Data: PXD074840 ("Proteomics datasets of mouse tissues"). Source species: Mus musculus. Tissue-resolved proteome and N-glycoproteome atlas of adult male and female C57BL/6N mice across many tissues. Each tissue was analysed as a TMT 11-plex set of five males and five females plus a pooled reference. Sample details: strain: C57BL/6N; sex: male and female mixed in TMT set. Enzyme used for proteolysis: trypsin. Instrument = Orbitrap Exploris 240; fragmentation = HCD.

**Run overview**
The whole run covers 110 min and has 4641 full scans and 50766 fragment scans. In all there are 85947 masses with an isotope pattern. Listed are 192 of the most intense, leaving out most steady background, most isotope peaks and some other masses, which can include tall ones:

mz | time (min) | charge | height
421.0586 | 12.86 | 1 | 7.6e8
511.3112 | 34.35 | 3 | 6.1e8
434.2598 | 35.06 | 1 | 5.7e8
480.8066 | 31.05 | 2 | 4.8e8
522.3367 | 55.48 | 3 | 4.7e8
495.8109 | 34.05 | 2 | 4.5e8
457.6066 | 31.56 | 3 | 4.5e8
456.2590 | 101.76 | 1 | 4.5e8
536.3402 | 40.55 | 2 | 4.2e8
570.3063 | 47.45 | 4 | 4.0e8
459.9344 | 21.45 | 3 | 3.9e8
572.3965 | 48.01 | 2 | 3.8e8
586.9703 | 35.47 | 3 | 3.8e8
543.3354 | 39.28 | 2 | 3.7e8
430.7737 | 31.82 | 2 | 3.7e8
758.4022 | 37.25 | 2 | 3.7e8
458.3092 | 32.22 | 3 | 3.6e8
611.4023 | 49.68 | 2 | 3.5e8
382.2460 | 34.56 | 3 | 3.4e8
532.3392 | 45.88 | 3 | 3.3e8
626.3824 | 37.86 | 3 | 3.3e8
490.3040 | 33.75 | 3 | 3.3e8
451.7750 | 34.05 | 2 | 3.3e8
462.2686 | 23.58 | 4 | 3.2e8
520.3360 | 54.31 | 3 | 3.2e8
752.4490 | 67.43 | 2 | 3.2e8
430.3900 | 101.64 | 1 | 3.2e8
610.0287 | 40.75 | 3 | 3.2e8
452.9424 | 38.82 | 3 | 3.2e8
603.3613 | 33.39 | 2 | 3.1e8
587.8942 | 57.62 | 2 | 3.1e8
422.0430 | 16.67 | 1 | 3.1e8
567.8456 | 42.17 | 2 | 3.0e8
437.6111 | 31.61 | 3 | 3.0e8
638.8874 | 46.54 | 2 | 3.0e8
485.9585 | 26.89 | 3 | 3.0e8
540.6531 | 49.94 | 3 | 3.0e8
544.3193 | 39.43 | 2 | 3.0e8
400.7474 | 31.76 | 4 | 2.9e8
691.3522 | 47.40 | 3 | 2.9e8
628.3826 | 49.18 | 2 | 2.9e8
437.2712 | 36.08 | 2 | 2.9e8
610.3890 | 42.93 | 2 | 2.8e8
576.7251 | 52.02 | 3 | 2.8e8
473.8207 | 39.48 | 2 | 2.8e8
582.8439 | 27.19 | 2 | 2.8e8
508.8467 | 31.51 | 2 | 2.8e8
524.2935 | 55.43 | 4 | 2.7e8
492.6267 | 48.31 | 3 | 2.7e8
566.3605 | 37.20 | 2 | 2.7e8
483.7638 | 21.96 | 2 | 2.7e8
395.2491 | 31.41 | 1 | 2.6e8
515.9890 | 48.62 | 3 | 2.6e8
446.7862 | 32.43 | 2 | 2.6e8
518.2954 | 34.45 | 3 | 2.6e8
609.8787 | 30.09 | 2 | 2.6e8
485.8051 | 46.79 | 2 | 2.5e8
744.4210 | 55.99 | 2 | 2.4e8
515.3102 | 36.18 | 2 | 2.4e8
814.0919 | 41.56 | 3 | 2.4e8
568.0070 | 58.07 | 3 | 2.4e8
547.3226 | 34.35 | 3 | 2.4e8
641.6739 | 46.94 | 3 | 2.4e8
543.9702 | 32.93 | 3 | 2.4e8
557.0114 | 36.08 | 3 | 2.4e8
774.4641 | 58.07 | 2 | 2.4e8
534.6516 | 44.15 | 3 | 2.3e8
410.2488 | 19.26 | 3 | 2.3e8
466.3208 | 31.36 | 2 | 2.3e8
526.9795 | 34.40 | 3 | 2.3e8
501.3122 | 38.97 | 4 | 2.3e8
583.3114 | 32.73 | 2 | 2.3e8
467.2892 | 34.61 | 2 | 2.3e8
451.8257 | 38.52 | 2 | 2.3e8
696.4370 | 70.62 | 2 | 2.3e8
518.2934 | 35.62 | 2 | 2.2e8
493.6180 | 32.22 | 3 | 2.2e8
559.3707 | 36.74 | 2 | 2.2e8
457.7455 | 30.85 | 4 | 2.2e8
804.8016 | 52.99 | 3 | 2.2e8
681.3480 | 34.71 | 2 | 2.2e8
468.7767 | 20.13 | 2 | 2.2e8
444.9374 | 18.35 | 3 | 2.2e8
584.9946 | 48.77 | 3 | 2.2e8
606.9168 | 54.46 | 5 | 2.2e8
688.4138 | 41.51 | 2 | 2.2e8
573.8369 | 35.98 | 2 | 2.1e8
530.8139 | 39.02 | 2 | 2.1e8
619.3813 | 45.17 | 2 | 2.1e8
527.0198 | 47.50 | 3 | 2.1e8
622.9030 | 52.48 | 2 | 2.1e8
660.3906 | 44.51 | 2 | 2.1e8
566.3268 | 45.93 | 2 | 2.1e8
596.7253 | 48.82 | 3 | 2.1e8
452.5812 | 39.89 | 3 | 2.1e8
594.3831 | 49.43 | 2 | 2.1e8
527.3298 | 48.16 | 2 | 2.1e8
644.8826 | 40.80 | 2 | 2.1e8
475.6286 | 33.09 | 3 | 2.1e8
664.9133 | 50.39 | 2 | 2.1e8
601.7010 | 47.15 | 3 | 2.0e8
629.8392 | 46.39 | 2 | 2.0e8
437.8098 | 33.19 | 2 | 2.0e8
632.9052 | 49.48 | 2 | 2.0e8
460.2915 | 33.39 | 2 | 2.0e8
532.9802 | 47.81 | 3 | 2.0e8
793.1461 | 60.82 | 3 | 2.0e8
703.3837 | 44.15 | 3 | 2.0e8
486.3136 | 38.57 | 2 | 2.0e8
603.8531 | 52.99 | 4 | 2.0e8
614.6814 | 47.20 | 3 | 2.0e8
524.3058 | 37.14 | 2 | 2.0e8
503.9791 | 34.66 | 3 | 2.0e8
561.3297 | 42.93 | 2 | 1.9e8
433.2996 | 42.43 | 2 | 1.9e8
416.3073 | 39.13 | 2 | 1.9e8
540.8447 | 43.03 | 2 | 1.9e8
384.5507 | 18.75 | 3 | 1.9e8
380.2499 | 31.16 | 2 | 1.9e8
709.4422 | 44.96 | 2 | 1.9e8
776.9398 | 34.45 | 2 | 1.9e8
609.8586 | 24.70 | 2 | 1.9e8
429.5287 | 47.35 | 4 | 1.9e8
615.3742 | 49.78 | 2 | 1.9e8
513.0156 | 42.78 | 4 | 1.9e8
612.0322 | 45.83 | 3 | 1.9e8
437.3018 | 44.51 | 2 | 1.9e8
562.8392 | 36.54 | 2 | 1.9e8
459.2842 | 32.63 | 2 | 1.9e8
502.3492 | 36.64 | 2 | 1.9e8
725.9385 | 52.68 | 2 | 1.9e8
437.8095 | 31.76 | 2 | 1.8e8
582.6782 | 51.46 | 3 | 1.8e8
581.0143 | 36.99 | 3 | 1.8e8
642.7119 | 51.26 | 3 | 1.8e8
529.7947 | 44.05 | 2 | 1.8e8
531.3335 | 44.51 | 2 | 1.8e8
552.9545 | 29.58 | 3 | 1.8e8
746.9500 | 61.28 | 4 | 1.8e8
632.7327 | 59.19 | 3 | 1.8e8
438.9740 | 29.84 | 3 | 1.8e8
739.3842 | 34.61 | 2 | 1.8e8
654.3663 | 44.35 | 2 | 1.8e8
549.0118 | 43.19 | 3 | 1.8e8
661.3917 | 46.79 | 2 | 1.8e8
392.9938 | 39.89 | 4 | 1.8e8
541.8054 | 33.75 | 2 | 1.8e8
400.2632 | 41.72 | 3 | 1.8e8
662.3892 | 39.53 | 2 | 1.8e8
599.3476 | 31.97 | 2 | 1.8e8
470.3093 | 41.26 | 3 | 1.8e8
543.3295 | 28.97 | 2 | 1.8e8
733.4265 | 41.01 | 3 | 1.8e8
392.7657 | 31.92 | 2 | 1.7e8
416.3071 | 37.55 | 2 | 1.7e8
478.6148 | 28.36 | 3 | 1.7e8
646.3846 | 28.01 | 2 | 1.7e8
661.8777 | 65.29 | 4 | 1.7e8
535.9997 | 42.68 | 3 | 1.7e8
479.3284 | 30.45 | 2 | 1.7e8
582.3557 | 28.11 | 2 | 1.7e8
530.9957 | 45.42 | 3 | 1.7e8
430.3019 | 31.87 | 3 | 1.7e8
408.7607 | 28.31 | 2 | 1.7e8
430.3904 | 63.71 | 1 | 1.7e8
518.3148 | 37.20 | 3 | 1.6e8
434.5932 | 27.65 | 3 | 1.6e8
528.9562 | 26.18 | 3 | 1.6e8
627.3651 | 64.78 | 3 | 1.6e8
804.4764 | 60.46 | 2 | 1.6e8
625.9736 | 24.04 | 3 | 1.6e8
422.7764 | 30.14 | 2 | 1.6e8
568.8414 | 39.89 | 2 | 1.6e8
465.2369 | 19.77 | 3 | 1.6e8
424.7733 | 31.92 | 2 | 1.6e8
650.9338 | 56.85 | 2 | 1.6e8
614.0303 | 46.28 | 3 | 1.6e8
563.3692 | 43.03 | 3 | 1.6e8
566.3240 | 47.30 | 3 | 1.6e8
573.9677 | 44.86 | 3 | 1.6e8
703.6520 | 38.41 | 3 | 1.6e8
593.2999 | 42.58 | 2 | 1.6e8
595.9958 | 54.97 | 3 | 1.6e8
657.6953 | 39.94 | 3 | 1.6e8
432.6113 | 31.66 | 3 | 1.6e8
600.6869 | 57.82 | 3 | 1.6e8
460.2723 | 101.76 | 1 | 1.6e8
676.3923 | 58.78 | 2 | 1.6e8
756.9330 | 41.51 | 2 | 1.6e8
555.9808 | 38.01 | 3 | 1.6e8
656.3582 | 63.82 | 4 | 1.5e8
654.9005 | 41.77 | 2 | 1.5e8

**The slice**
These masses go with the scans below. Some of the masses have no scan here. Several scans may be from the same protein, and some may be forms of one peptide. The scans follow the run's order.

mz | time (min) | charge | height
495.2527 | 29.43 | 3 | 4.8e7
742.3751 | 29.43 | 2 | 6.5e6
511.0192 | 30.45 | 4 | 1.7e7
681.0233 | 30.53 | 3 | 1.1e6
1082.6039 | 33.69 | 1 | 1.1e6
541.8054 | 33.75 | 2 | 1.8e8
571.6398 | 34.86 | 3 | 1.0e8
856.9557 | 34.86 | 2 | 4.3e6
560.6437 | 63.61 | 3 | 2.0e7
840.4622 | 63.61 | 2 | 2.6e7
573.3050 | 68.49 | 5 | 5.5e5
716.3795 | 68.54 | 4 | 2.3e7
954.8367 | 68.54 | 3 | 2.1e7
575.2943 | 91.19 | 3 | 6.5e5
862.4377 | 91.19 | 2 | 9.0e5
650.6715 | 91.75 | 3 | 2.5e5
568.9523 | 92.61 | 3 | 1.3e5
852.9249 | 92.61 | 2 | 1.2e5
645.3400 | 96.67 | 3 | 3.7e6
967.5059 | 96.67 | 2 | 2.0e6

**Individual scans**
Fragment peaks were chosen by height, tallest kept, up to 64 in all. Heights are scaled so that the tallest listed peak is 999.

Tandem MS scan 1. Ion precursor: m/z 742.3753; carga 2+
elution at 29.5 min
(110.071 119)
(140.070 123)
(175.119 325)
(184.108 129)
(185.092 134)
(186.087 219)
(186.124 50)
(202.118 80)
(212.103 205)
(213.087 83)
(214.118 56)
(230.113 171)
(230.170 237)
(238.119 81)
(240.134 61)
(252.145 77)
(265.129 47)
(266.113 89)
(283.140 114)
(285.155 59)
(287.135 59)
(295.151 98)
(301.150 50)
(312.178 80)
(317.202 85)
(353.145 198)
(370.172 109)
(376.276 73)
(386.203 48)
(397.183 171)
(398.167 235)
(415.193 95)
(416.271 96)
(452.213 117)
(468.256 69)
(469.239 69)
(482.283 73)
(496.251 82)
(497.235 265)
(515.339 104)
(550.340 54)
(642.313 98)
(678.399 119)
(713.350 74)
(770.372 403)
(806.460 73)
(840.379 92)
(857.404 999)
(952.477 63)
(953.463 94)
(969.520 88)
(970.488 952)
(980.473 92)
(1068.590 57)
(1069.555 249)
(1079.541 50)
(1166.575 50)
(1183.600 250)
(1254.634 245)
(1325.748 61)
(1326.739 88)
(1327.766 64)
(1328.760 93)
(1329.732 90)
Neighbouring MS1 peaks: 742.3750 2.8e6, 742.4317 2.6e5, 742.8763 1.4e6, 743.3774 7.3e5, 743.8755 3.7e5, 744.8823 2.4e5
Fragment matches:
175.119  y(1) +R
312.178  y(2) +H
482.283  y(4) +GL
642.313  y(5) +C(cam)
713.350  y(6) +A
770.372  y(7) +G
857.404  y(8) +S
970.488  y(9) +L
1069.555  y(10) +V
1183.600  y(11) +N
1254.634  y(12) +A
230.113  b(2) +QT
301.150  b(3) +A
415.193  b(4) +N
295.151  y(2)-17
840.379  y(8)-17
952.477  y(9)-18
953.463  y(9)-17
1166.575  y(11)-17
212.103  b(2)-18
213.087  b(2)-17
283.140  b(3)-18
397.183  b(4)-18
398.167  b(4)-17
496.251  b(5)-18
497.235  b(5)-17
202.118  a(2)
186.087  int AN
186.124  int NV-28
214.118  int NV
285.155  int ANV
287.135  int TAN
386.203  int TANV
110.071  H immonium
Possible identities:
  QTANVLSGAC(cam)GLHR (confidence 0.99)

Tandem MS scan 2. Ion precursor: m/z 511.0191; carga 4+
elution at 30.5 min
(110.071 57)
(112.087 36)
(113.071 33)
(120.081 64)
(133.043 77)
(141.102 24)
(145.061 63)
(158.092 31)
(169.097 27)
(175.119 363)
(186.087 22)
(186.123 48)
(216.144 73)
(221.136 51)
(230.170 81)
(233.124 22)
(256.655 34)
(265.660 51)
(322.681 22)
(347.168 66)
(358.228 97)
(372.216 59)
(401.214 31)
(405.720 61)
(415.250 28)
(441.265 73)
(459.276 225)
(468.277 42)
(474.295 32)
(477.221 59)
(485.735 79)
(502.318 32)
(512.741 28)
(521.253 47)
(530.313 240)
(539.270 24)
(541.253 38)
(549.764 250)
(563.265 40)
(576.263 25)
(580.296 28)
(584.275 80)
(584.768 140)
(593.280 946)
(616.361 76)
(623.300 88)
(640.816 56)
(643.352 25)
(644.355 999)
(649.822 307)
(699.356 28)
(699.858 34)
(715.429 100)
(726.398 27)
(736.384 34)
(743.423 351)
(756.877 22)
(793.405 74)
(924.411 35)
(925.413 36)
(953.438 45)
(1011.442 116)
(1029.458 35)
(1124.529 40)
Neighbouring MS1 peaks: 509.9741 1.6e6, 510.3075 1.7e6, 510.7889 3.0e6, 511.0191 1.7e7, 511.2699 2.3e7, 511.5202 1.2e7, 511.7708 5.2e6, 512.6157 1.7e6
Fragment matches:
175.119  y(1) +R
347.168  y(3) +GD
405.720  y(7)^2+
485.735  y(8)^2+ +C(cam)
521.253  y(9)^2+ +A
549.764  y(10)^2+ +G
593.280  y(11)^2+ +S
649.822  y(12)^2+ +L
699.356  y(13)^2+ +V
358.228  b(1) +(tmt)-Q
459.276  b(2) +T
530.313  b(3) +A
644.355  b(4) +N
743.423  b(5) +V
158.092  y(1)-17
623.300  y(5)-17
736.384  y(6)-17
793.405  y(7)-17
953.438  y(8)-17
477.221  y(8)-17^2+
512.741  y(9)-17^2+
541.253  y(10)-17^2+
584.275  y(11)-18^2+
584.768  y(11)-17^2+
640.816  y(12)-18^2+
441.265  b(2)-18
726.398  b(5)-17
502.318  a(3)
616.361  a(4)
715.429  a(5)
145.061  int SG
186.087  int AN
110.071  H immonium
112.087  R-17 immonium
133.043  C(cam) immonium
230.170  cleaved tag
699.858  y(13)^2+ M+1
Possible identities:
  (tmt)-QTANVLSGAC(cam)GLHRGDR (confidence 0.99)

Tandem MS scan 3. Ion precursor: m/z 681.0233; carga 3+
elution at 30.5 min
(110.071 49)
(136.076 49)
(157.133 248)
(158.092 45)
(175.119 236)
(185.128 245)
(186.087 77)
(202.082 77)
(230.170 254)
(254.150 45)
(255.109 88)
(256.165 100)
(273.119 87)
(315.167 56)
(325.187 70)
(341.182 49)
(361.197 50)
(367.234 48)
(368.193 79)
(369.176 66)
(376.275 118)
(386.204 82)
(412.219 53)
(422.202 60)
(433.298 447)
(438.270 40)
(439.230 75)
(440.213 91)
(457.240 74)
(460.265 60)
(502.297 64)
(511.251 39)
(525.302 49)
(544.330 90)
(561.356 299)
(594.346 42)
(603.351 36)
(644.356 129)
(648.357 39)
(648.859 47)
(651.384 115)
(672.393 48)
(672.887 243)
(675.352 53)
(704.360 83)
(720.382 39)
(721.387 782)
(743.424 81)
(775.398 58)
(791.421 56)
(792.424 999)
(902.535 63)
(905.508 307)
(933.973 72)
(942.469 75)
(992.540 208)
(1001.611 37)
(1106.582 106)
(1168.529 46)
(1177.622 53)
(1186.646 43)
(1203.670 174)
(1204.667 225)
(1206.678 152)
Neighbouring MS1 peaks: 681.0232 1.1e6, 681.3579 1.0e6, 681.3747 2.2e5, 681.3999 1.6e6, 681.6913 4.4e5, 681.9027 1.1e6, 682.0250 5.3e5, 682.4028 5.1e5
Same neutral mass as scan 2, in a different charge state and at about the same time. The peaks in common include scan 2's b(4), b(5) and y(1).
Fragment matches:
175.119  y(1) +R
644.356  b(4)
743.424  b(5) +V
933.973  b(16)^2+
158.092  y(1)-17
273.119  y(2)-17
792.424  y(7)-18
1168.529  y(11)-17
675.352  precursor-17^3+
386.204  int TANV
110.071  H immonium
230.170  cleaved tag
Possible identities:
  (tmt)-QTANVLSGAC(cam)GLHRGDR (confidence 0.60)

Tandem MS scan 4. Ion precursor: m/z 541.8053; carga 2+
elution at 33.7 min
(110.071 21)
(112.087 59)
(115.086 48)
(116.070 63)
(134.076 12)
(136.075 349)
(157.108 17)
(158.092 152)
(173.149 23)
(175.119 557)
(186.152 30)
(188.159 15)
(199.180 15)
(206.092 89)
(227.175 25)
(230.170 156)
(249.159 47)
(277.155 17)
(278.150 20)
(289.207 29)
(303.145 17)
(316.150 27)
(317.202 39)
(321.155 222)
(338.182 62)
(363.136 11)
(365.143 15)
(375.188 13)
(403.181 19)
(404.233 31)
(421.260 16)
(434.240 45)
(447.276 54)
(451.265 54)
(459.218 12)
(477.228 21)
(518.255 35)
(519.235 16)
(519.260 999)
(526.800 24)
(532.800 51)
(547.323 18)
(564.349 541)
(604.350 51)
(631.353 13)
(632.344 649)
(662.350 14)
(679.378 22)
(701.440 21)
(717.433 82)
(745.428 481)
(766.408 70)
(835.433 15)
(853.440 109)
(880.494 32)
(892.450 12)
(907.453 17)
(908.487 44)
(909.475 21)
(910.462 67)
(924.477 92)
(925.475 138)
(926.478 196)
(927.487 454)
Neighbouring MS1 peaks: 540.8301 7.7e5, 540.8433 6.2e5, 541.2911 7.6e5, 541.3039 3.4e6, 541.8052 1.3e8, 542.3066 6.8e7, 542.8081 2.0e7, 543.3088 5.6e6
Fragment matches:
175.119  y(1) +R
338.182  y(2) +Y
451.265  y(3) +L
564.349  y(4) +I
679.378  y(5) +D
766.408  y(6) +S
317.202  b(1) +(tmt)-S
404.233  b(2) +S
519.260  b(3) +D
632.344  b(4) +I
745.428  b(5) +L
908.487  b(6) +Y
157.108  y(1)-18
158.092  y(1)-17
321.155  y(2)-17
434.240  y(3)-17
547.323  y(4)-17
662.350  y(5)-17
289.207  a(1)
604.350  a(4)
717.433  a(5)
880.494  a(6)
532.800  precursor-18^2+
199.180  int IL-28
227.175  int IL
249.159  int LY-28
277.155  int LY
316.150  int SDI
112.087  R-17 immonium
136.075  Y immonium
230.170  cleaved tag
Possible identities:
  (tmt)-SSDILYR (confidence 0.99)

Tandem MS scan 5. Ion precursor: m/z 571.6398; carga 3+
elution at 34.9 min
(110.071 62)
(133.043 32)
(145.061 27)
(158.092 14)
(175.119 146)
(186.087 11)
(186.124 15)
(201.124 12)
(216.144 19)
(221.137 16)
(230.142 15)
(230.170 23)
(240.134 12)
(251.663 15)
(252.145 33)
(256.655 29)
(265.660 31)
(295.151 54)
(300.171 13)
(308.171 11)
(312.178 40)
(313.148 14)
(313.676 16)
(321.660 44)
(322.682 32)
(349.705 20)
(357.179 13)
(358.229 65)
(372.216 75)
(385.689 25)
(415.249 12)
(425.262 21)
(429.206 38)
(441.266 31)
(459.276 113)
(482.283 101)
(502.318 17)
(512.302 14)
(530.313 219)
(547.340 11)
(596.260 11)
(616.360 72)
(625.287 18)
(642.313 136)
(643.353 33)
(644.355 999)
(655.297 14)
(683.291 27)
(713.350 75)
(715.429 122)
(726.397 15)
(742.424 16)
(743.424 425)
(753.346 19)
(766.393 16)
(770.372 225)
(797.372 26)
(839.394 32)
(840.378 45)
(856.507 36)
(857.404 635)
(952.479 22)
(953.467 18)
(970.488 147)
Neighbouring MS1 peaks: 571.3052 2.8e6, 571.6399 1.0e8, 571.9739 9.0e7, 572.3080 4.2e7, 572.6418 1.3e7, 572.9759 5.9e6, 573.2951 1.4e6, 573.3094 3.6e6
Compared with scan 1, the neutral mass is about 229.16 Da heavier. The peaks in common include that scan's y(1), y(2), y(4), y(5), y(6), y(7), y(8) and y(9). Moved by the same mass: scan 1's b(2) to 459.276, b(3) to 530.313, b(4) to 644.355.
Fragment matches:
175.119  y(1) +R
312.178  y(2) +H
425.262  y(3) +L
482.283  y(4) +G
642.313  y(5) +C(cam)
321.660  y(5)^2+
713.350  y(6) +A
357.179  y(6)^2+
770.372  y(7) +G
385.689  y(7)^2+
857.404  y(8) +S
429.206  y(8)^2+
970.488  y(9) +L
358.229  b(1) +(tmt)-Q
459.276  b(2) +T
530.313  b(3) +A
644.355  b(4) +N
743.424  b(5) +V
856.507  b(6) +L
158.092  y(1)-17
295.151  y(2)-17
625.287  y(5)-17
313.148  y(5)-17^2+
753.346  y(7)-17
839.394  y(8)-18
840.378  y(8)-17
952.479  y(9)-18
953.467  y(9)-17
441.266  b(2)-18
512.302  b(3)-18
726.397  b(5)-17
502.318  a(3)
616.360  a(4)
715.429  a(5)
145.061  int SG
186.087  int AN
201.124  int LS
308.171  int GLH
110.071  H immonium
133.043  C(cam) immonium
230.170  cleaved tag
Possible identities:
  (tmt)-QTANVLSGAC(cam)GLHR (confidence 0.99)

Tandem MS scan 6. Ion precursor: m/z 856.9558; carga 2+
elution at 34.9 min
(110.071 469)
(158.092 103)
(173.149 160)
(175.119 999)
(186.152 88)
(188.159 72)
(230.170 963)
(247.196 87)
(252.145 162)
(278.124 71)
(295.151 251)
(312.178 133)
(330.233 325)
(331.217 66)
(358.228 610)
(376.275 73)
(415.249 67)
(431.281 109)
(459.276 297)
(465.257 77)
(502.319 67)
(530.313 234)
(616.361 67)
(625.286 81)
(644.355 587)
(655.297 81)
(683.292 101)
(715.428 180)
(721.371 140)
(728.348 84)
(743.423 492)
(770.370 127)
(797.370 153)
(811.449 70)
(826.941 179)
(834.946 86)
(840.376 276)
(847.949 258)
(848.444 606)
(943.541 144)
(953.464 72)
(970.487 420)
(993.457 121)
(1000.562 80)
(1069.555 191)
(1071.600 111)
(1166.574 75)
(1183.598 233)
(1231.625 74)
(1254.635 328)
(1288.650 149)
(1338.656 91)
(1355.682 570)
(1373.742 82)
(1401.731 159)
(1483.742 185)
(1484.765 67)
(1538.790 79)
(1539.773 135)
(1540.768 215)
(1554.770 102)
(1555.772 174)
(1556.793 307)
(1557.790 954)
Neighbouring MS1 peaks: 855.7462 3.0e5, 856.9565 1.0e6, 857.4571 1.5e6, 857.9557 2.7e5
The same neutral mass as scan 5, at another charge and at about the same time. Shared peaks include scan 5's b(2), b(3), b(4), b(5), y(1), y(2), y(7) and y(9).
Fragment matches:
175.119  y(1) +R
312.178  y(2) +H
770.370  y(7)
970.487  y(9) +LS
1069.555  y(10) +V
1183.598  y(11) +N
1254.635  y(12) +A
1355.682  y(13) +T
358.228  b(1) +(tmt)-Q
459.276  b(2) +T
530.313  b(3) +A
644.355  b(4) +N
743.423  b(5) +V
943.541  b(7) +LS
1000.562  b(8) +G
1071.600  b(9) +A
1231.625  b(10) +C(cam)
1288.650  b(11) +G
1401.731  b(12) +L
1538.790  b(13) +H
158.092  y(1)-17
295.151  y(2)-17
465.257  y(4)-17
625.286  y(5)-17
840.376  y(8)-17
953.464  y(9)-17
1166.574  y(11)-17
1338.656  y(13)-17
330.233  a(1)
431.281  a(2)
502.319  a(3)
616.361  a(4)
715.428  a(5)
1373.742  a(12)
847.949  precursor-18^2+
848.444  precursor-17^2+
110.071  H immonium
230.170  cleaved tag
Possible identities:
  (tmt)-QTANVLSGAC(cam)GLHR (confidence 0.99)

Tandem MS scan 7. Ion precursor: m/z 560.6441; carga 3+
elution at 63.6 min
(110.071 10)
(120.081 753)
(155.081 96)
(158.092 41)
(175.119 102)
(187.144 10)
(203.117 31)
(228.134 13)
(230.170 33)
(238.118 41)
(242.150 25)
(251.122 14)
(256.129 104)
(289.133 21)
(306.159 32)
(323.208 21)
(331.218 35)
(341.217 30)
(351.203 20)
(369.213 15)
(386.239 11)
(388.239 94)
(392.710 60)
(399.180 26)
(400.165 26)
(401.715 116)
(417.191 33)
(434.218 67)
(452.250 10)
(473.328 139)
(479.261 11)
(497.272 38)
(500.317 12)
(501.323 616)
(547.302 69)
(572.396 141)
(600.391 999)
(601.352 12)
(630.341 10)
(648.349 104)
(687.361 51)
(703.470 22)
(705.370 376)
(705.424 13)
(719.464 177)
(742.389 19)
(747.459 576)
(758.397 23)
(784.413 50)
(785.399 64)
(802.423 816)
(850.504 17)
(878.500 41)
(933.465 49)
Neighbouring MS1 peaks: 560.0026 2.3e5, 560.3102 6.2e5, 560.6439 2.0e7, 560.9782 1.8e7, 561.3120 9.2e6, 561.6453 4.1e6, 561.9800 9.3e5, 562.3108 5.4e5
Fragment matches:
175.119  y(1) +R
306.159  y(2) +M
434.218  y(3) +Q
547.302  y(4) +I
648.349  y(5) +T
705.370  y(6) +G
802.423  y(7) +P
401.715  y(7)^2+
933.465  y(8) +M
331.218  b(1) +(tmt)-T
388.239  b(2) +G
501.323  b(3) +L
600.391  b(4) +V
747.459  b(5) +F
878.500  b(6) +M
158.092  y(1)-17
289.133  y(2)-17
417.191  y(3)-17
630.341  y(5)-18
687.361  y(6)-18
784.413  y(7)-18
785.399  y(7)-17
392.710  y(7)-18^2+
473.328  a(3)
572.396  a(4)
719.464  a(5)
850.504  a(6)
155.081  int PG
238.118  int PGT-18
242.150  int IQ
256.129  int PGT
369.213  int PGTI
497.272  int PGTIQ
120.081  F immonium
230.170  cleaved tag
Possible identities:
  (tmt)-TGLVFMPGTIQMR (confidence 0.99)

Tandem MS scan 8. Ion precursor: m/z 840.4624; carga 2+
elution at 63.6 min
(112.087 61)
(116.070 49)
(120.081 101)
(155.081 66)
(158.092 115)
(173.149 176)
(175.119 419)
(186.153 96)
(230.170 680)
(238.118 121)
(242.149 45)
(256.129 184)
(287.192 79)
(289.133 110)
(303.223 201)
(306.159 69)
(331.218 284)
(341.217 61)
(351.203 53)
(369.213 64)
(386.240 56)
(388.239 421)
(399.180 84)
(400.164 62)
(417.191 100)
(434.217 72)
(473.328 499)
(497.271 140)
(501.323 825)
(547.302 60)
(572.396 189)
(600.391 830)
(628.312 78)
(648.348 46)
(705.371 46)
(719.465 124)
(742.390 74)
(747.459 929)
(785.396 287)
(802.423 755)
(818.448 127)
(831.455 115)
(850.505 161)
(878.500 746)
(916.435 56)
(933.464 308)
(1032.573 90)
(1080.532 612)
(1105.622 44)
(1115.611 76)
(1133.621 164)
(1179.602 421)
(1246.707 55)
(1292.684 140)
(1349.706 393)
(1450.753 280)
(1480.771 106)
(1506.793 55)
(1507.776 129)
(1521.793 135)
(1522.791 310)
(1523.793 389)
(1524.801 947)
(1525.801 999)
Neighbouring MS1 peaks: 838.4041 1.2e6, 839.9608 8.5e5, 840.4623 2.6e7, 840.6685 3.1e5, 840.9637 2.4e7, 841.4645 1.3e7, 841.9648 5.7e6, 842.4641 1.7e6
The same neutral mass as scan 7, at another charge and at about the same time. The peaks in common include scan 7's y(1), y(2), y(3), y(4), y(5), y(6), y(7) and y(8).
Fragment matches:
175.119  y(1) +R
306.159  y(2) +M
434.217  y(3) +Q
547.302  y(4) +I
648.348  y(5) +T
705.371  y(6) +G
802.423  y(7) +P
933.464  y(8) +M
1080.532  y(9) +F
1179.602  y(10) +V
1292.684  y(11) +L
1349.706  y(12) +G
331.218  b(1) +(tmt)-T
388.239  b(2) +G
501.323  b(3) +L
600.391  b(4) +V
747.459  b(5) +F
878.500  b(6) +M
1032.573  b(8) +PG
1133.621  b(9) +T
1246.707  b(10) +I
158.092  y(1)-17
289.133  y(2)-17
417.191  y(3)-17
785.396  y(7)-17
916.435  y(8)-17
1115.611  b(9)-18
303.223  a(1)
473.328  a(3)
572.396  a(4)
719.465  a(5)
850.505  a(6)
1105.622  a(9)
831.455  precursor-18^2+
155.081  int PG
238.118  int PGT-18
242.149  int IQ
256.129  int PGT
369.213  int PGTI
497.271  int PGTIQ
628.312  int PGTIQM
112.087  R-17 immonium
120.081  F immonium
230.170  cleaved tag
Possible identities:
  (tmt)-TGLVFMPGTIQMR (confidence 0.99)

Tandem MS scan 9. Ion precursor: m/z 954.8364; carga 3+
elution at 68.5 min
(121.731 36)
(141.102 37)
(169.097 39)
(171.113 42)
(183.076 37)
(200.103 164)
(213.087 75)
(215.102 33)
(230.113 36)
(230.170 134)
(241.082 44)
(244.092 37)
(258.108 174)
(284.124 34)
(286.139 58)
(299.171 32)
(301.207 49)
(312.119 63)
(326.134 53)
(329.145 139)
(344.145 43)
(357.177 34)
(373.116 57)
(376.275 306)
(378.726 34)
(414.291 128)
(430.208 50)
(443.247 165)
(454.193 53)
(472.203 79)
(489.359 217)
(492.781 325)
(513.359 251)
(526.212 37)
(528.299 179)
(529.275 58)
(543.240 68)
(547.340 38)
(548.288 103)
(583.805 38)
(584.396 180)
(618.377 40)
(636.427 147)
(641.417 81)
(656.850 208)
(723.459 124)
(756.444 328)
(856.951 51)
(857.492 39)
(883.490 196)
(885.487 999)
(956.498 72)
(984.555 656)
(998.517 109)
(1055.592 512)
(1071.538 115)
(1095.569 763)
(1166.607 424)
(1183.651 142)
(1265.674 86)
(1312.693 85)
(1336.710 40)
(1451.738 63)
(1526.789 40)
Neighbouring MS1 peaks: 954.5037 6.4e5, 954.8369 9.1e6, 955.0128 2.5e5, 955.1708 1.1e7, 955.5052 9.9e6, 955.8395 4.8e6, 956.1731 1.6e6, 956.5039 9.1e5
Fragment matches:
376.275  y(1) +K(tmt)
489.359  y(2) +L
636.427  y(3) +F
723.459  y(4) +S
883.490  y(5) +C(cam)
998.517  y(6) +D
1095.569  y(7) +P
548.288  y(7)^2+
1166.607  y(8) +A
583.805  y(8)^2+
1265.674  y(9) +V
1336.710  y(10) +A
1451.738  y(11) +D
301.207  b(1) +(tmt)-A
414.291  b(2) +I
513.359  b(3) +V
584.396  b(4) +A
641.417  b(5) +G
756.444  b(6) +D
885.487  b(7) +E
984.555  b(8) +V
1055.592  b(9) +A
1183.651  b(10) +Q
1312.693  b(11) +E
1526.789  b(13) +VD
857.492  a(7)
141.102  int AP-28
169.097  int AP
171.113  int VA
200.103  int AQ
213.087  int PD
215.102  int VD
230.113  int QE-28
244.092  int AGD
258.108  int QE
284.124  int APD
286.139  int VDA
299.171  int VAQ
326.134  int DEV-18
329.145  int AQE
344.145  int DEV
357.177  int QEV
373.116  int PDC(cam)
472.203  int QEVD
230.170  cleaved tag
Possible identities:
  (tmt)-AIVAGDEVAQEVDAVAPDC(cam)SFLK(tmt) (confidence 0.99)

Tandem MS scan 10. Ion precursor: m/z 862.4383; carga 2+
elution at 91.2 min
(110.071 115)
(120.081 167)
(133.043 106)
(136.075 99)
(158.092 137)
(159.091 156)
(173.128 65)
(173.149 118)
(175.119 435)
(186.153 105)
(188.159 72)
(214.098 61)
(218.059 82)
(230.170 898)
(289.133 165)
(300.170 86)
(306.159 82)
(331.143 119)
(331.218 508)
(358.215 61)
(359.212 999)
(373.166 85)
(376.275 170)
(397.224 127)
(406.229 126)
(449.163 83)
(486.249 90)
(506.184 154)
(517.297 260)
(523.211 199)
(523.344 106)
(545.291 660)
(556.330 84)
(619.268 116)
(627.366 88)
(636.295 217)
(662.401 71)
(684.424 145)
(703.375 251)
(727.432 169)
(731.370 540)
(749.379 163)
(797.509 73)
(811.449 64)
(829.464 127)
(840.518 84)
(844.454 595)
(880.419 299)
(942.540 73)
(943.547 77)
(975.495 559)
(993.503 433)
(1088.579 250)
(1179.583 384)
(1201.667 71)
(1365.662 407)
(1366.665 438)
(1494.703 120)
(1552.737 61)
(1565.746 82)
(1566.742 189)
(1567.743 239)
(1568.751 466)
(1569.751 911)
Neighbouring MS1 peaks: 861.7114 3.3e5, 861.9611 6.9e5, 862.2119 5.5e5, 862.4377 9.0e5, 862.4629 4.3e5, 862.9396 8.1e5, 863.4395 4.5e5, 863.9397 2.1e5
Fragment matches:
175.119  y(1) +R
306.159  y(2) +M
523.211  y(4) +GC(cam)
636.295  y(5) +L
749.379  y(6) +I
880.419  y(7) +M
993.503  y(8) +L
1179.583  y(9) +W
1365.662  y(10) +W
359.212  b(1) +(tmt)-E
545.291  b(2) +W
731.370  b(3) +W
844.454  b(4) +L
975.495  b(5) +M
1088.579  b(6) +I
1201.667  b(7) +L
158.092  y(1)-17
289.133  y(2)-17
449.163  y(3)-17
506.184  y(4)-17
619.268  y(5)-17
331.218  a(1)
517.297  a(2)
703.375  a(3)
218.059  int GC(cam)
300.170  int WL
331.143  int LGC(cam)
358.215  int LMI
373.166  int WW
486.249  int WWL
133.043  C(cam) immonium
159.091  W immonium
230.170  cleaved tag
1366.665  y(10) M+1
Possible identities:
  (tmt)-EWWLMILGC(cam)MR (confidence 0.99)

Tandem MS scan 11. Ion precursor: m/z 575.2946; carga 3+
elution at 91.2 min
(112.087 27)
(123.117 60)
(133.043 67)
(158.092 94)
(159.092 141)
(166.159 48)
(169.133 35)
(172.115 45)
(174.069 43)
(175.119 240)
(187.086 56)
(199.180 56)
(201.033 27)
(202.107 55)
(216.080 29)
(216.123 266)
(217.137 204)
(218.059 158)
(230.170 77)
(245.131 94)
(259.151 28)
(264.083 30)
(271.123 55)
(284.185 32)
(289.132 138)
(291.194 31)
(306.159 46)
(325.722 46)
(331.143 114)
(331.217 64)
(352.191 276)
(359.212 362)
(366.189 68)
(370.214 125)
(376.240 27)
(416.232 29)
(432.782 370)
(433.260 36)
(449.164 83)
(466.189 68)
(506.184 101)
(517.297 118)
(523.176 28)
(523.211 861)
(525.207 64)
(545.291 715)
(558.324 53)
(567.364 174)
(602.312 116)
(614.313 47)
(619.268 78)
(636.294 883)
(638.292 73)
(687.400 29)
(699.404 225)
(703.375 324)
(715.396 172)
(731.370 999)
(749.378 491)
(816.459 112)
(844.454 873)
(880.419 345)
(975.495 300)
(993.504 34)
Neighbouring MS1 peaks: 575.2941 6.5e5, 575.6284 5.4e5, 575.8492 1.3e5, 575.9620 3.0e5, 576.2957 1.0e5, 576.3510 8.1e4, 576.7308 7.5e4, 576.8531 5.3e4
Same neutral mass as scan 10, in a different charge state and at about the same time. Shared peaks include that scan's b(5), y(1), y(2), y(4), y(5), y(6), y(7) and y(8).
Fragment matches:
175.119  y(1) +R
306.159  y(2) +M
466.189  y(3) +C(cam)
523.211  y(4) +G
636.294  y(5) +L
749.378  y(6) +I
880.419  y(7) +M
993.504  y(8) +L
359.212  b(1) +(tmt)-E
545.291  b(2) +W
731.370  b(3) +W
844.454  b(4) +L
975.495  b(5) +M
158.092  y(1)-17
289.132  y(2)-17
449.164  y(3)-17
506.184  y(4)-17
619.268  y(5)-17
331.217  a(1)
517.297  a(2)
703.375  a(3)
816.459  a(4)
217.137  int LM-28
218.059  int GC(cam)
245.131  int LM
331.143  int LGC(cam)
112.087  R-17 immonium
133.043  C(cam) immonium
159.092  W immonium
230.170  cleaved tag
Possible identities:
  (tmt)-EWWLMILGC(cam)MR (confidence 0.99)

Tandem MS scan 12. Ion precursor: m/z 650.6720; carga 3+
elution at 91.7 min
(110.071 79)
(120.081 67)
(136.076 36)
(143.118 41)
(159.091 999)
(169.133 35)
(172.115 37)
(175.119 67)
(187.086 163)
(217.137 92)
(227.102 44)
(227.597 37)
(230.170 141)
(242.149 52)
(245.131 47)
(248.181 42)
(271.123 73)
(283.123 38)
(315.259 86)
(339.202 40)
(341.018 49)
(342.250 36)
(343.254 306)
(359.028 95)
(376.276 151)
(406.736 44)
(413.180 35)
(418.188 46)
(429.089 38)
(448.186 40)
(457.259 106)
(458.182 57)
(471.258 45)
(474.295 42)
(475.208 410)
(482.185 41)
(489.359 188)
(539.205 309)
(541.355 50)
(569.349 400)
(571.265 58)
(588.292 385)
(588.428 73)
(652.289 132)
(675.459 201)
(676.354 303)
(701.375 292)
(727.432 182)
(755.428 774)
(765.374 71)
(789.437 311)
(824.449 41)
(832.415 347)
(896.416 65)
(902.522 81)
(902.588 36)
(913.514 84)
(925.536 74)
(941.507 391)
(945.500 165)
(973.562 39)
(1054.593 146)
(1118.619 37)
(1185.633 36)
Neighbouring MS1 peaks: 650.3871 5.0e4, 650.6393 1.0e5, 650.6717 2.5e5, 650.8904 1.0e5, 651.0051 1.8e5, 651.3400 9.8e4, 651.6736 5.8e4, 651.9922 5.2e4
Fragment matches:
175.119  y(1) +R
482.185  y(3) +C(cam)M(ox)
539.205  y(4) +G
652.289  y(5) +L
765.374  y(6) +I
896.416  y(7) +M
343.254  b(1) +(tmt)-I
569.349  b(3) +PE
755.428  b(4) +W
941.507  b(5) +W
1054.593  b(6) +L
1185.633  b(7) +M
418.188  y(3)-64
475.208  y(4)-64
588.292  y(5)-64
701.375  y(6)-64
832.415  y(7)-64
945.500  y(8)-64
315.259  a(1)
541.355  a(3)
727.432  a(4)
913.514  a(5)
217.137  int LM-28
227.102  int PE
245.131  int LM
413.180  int PEW
159.091  W immonium
230.170  cleaved tag
Possible identities:
  (tmt)-IPEWWLMILGC(cam)M(ox)R (confidence 0.99)
Probable second peptide in the scan: (tmt)-MISDLIASGIQPLQNLSVLK(tmt) (4+), giving y(1) 376.276, b(2) 474.295, y(2) 489.359, y(3) 588.428, y(4) 675.459, b(4) 676.354, b(5) 789.437, b(6) 902.522, y(6) 902.588, b(7) 973.562

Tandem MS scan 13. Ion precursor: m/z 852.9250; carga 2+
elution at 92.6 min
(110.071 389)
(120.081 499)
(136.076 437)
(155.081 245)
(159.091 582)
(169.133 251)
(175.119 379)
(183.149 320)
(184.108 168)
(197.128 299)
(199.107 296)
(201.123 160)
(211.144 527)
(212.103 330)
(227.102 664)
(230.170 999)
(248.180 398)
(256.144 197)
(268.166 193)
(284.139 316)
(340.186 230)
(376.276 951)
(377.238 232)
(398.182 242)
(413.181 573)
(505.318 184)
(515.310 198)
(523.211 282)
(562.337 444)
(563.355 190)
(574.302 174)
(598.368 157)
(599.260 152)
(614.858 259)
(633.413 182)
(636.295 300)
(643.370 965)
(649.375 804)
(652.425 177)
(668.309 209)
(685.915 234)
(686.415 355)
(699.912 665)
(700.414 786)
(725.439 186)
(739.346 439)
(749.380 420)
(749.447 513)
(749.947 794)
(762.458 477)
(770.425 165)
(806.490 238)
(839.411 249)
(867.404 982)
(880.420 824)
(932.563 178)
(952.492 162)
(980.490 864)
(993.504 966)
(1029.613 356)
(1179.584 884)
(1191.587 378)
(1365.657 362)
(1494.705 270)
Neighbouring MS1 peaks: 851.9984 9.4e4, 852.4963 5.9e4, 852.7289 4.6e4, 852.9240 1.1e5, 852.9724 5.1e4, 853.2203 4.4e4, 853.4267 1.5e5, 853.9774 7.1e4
Against scan 11, this peptide measures about 19.03 Da lighter. Shared peaks include scan 11's y(1), y(4), y(5), y(6), y(7) and y(8). Shifted by that mass: that scan's b(1) to 340.186 (b(3) here).
Fragment matches:
175.119  y(1) +R
523.211  y(4) +GC(cam)M
636.295  y(5) +L
749.380  y(6) +I
880.420  y(7) +M
993.504  y(8) +L
1179.584  y(9) +W
1365.657  y(10) +W
1494.705  y(11) +E
211.144  b(2) +IP
340.186  b(3) +E
739.346  y(11)-17^2+
183.149  a(2)
413.181  int PEW
599.260  int PEWW
159.091  W immonium
Possible identities:
  IPEWWLMILGC(cam)MR (confidence 0.99)

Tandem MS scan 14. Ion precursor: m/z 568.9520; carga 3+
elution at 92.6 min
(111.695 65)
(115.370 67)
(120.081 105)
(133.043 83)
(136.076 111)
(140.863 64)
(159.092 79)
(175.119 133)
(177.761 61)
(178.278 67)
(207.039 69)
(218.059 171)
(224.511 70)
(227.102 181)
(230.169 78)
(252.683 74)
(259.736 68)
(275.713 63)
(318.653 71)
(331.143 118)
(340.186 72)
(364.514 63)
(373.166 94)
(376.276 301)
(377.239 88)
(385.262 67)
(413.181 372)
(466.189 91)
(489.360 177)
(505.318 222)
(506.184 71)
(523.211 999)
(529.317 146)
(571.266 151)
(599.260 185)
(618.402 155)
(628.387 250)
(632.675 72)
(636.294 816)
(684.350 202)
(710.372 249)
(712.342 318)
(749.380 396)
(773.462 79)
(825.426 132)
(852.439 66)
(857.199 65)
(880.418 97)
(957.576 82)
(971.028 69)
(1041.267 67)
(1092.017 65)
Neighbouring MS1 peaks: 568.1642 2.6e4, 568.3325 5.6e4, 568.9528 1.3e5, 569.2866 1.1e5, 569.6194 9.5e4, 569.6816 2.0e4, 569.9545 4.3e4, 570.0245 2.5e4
Same neutral mass as scan 13, at another charge and at about the same time. Shared peaks include that scan's b(3), y(1), y(4), y(5), y(6) and y(7).
Fragment matches:
175.119  y(1) +R
466.189  y(3) +C(cam)M
523.211  y(4) +G
636.294  y(5) +L
318.653  y(5)^2+
749.380  y(6) +I
880.418  y(7) +M
340.186  b(3) +IPE
712.342  b(5) +WW
825.426  b(6) +L
506.184  y(4)-17
684.350  a(5)
218.059  int GC(cam)
227.102  int PE
331.143  int LGC(cam)
373.166  int WW
413.181  int PEW
599.260  int PEWW
133.043  C(cam) immonium
159.092  W immonium
Possible identities:
  IPEWWLMILGC(cam)MR (confidence 0.99)

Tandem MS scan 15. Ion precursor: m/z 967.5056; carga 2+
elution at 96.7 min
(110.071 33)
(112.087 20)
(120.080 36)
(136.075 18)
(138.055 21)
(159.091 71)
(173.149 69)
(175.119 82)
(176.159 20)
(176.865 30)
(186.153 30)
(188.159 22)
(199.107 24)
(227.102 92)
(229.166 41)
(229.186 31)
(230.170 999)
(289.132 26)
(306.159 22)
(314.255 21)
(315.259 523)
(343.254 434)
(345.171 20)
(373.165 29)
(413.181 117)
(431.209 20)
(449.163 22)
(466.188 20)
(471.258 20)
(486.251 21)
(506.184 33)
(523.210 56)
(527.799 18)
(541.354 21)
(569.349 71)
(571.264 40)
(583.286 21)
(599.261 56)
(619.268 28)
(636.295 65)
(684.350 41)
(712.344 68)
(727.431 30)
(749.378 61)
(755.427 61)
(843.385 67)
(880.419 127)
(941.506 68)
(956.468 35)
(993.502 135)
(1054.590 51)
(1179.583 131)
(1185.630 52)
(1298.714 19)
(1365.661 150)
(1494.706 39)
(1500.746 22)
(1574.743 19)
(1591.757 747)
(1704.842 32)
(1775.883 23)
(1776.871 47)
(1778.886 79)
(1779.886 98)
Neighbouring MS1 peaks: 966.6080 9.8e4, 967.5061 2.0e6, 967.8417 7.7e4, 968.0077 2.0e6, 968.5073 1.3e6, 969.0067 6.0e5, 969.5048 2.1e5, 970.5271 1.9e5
Compared with scan 13, this peptide measures about 229.16 Da heavier. The peaks in common include scan 13's y(4), y(5), y(6), y(7), y(8), y(9), y(10) and y(11). Moved by the same mass: that scan's b(3) to 569.349.
Fragment matches:
175.119  y(1) +R
306.159  y(2) +M
466.188  y(3) +C(cam)
523.210  y(4) +G
636.295  y(5) +L
749.378  y(6) +I
880.419  y(7) +M
993.502  y(8) +L
1179.583  y(9) +W
1365.661  y(10) +W
1494.706  y(11) +E
1591.757  y(12) +P
343.254  b(1) +(tmt)-I
569.349  b(3) +PE
755.427  b(4) +W
941.506  b(5) +W
1054.590  b(6) +L
1185.630  b(7) +M
1298.714  b(8) +I
289.132  y(2)-17
449.163  y(3)-17
506.184  y(4)-17
619.268  y(5)-17
315.259  a(1)
541.354  a(3)
727.431  a(4)
199.107  int PE-28
227.102  int PE
345.171  int WW-28
373.165  int WW
413.181  int PEW
431.209  int WLM
486.251  int WWL
599.261  int PEWW
712.344  int PEWWL
843.385  int PEWWLM
112.087  R-17 immonium
159.091  W immonium
230.170  cleaved tag
Possible identities:
  (tmt)-IPEWWLMILGC(cam)MR (confidence 0.99)

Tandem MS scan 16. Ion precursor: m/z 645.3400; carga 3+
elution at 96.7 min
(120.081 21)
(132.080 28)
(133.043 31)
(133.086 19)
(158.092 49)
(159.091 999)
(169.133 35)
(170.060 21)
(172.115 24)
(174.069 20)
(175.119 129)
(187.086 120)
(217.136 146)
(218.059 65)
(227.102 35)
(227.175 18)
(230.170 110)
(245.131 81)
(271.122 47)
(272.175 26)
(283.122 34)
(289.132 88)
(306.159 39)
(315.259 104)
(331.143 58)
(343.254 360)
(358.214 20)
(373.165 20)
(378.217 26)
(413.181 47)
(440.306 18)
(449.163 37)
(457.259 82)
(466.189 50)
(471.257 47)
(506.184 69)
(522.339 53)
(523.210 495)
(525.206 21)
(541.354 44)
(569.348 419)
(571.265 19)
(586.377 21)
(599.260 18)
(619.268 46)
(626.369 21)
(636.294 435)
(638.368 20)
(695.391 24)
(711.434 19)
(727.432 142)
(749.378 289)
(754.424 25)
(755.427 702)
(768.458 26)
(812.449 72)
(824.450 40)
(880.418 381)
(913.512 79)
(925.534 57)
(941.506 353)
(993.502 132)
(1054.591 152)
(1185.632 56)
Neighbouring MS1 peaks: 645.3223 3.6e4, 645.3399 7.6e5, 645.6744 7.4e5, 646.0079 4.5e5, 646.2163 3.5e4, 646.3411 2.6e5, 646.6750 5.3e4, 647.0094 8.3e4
Same neutral mass as scan 15, in a different charge state and at about the same time. Shared peaks include that scan's y(1), y(2), y(3), y(4), y(5), y(6), y(7) and y(8).
Fragment matches:
175.119  y(1) +R
306.159  y(2) +M
466.189  y(3) +C(cam)
523.210  y(4) +G
636.294  y(5) +L
749.378  y(6) +I
880.418  y(7) +M
993.502  y(8) +L
343.254  b(1) +(tmt)-I
440.306  b(2) +P
569.348  b(3) +E
755.427  b(4) +W
941.506  b(5) +W
1054.591  b(6) +L
1185.632  b(7) +M
158.092  y(1)-17
289.132  y(2)-17
449.163  y(3)-17
506.184  y(4)-17
619.268  y(5)-17
315.259  a(1)
541.354  a(3)
727.432  a(4)
913.512  a(5)
217.136  int LM-28
218.059  int GC(cam)
227.102  int PE
227.175  int IL
245.131  int LM
331.143  int LGC(cam)
358.214  int LMI
373.165  int WW
413.181  int PEW
599.260  int PEWW
133.043  C(cam) immonium
159.091  W immonium
230.170  cleaved tag
Possible identities:
  (tmt)-IPEWWLMILGC(cam)MR (confidence 0.99)

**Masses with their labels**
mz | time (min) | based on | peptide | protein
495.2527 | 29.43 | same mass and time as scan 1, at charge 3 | QTANVLSGAC(cam)GLHR | Acsm2
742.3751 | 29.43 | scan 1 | QTANVLSGAC(cam)GLHR | Acsm2
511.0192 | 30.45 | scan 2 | (tmt)-QTANVLSGAC(cam)GLHRGDR | Acsm2
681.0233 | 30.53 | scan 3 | (tmt)-QTANVLSGAC(cam)GLHRGDR (uncertain) | Acsm2, if the peptide is right
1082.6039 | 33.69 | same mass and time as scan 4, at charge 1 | (tmt)-SSDILYR | Acsm2
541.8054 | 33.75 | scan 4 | (tmt)-SSDILYR | Acsm2
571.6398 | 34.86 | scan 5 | (tmt)-QTANVLSGAC(cam)GLHR | Acsm2
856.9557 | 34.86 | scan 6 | (tmt)-QTANVLSGAC(cam)GLHR | Acsm2
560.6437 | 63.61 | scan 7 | (tmt)-TGLVFMPGTIQMR | Acsm2
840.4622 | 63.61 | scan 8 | (tmt)-TGLVFMPGTIQMR | Acsm2
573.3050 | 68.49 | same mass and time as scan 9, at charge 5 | (tmt)-AIVAGDEVAQEVDAVAPDC(cam)SFLK(tmt) | Acsm2
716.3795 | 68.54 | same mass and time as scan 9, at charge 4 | (tmt)-AIVAGDEVAQEVDAVAPDC(cam)SFLK(tmt) | Acsm2
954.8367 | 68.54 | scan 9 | (tmt)-AIVAGDEVAQEVDAVAPDC(cam)SFLK(tmt) | Acsm2
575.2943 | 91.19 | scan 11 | (tmt)-EWWLMILGC(cam)MR | Acsm2
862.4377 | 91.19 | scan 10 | (tmt)-EWWLMILGC(cam)MR | Acsm2
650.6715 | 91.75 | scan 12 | (tmt)-IPEWWLMILGC(cam)M(ox)R | Acsm2
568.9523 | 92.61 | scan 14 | IPEWWLMILGC(cam)MR | Acsm2
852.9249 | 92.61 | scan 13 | IPEWWLMILGC(cam)MR | Acsm2
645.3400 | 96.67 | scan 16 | (tmt)-IPEWWLMILGC(cam)MR | Acsm2
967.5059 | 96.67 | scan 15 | (tmt)-IPEWWLMILGC(cam)MR | Acsm2

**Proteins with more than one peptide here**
- Scans 1, 2, 4, 5, 6, 7, 8, 9, 10, 11, 12, 13, 14, 15 and 16: 7 peptides of Acyl-coenzyme A synthetase ACSM2, mitochondrial (Acsm2, Q8K0L3). These scans cover residues 92-108, 116-148 and 156-178 of its 575 residues. Scan 3 may belong here too.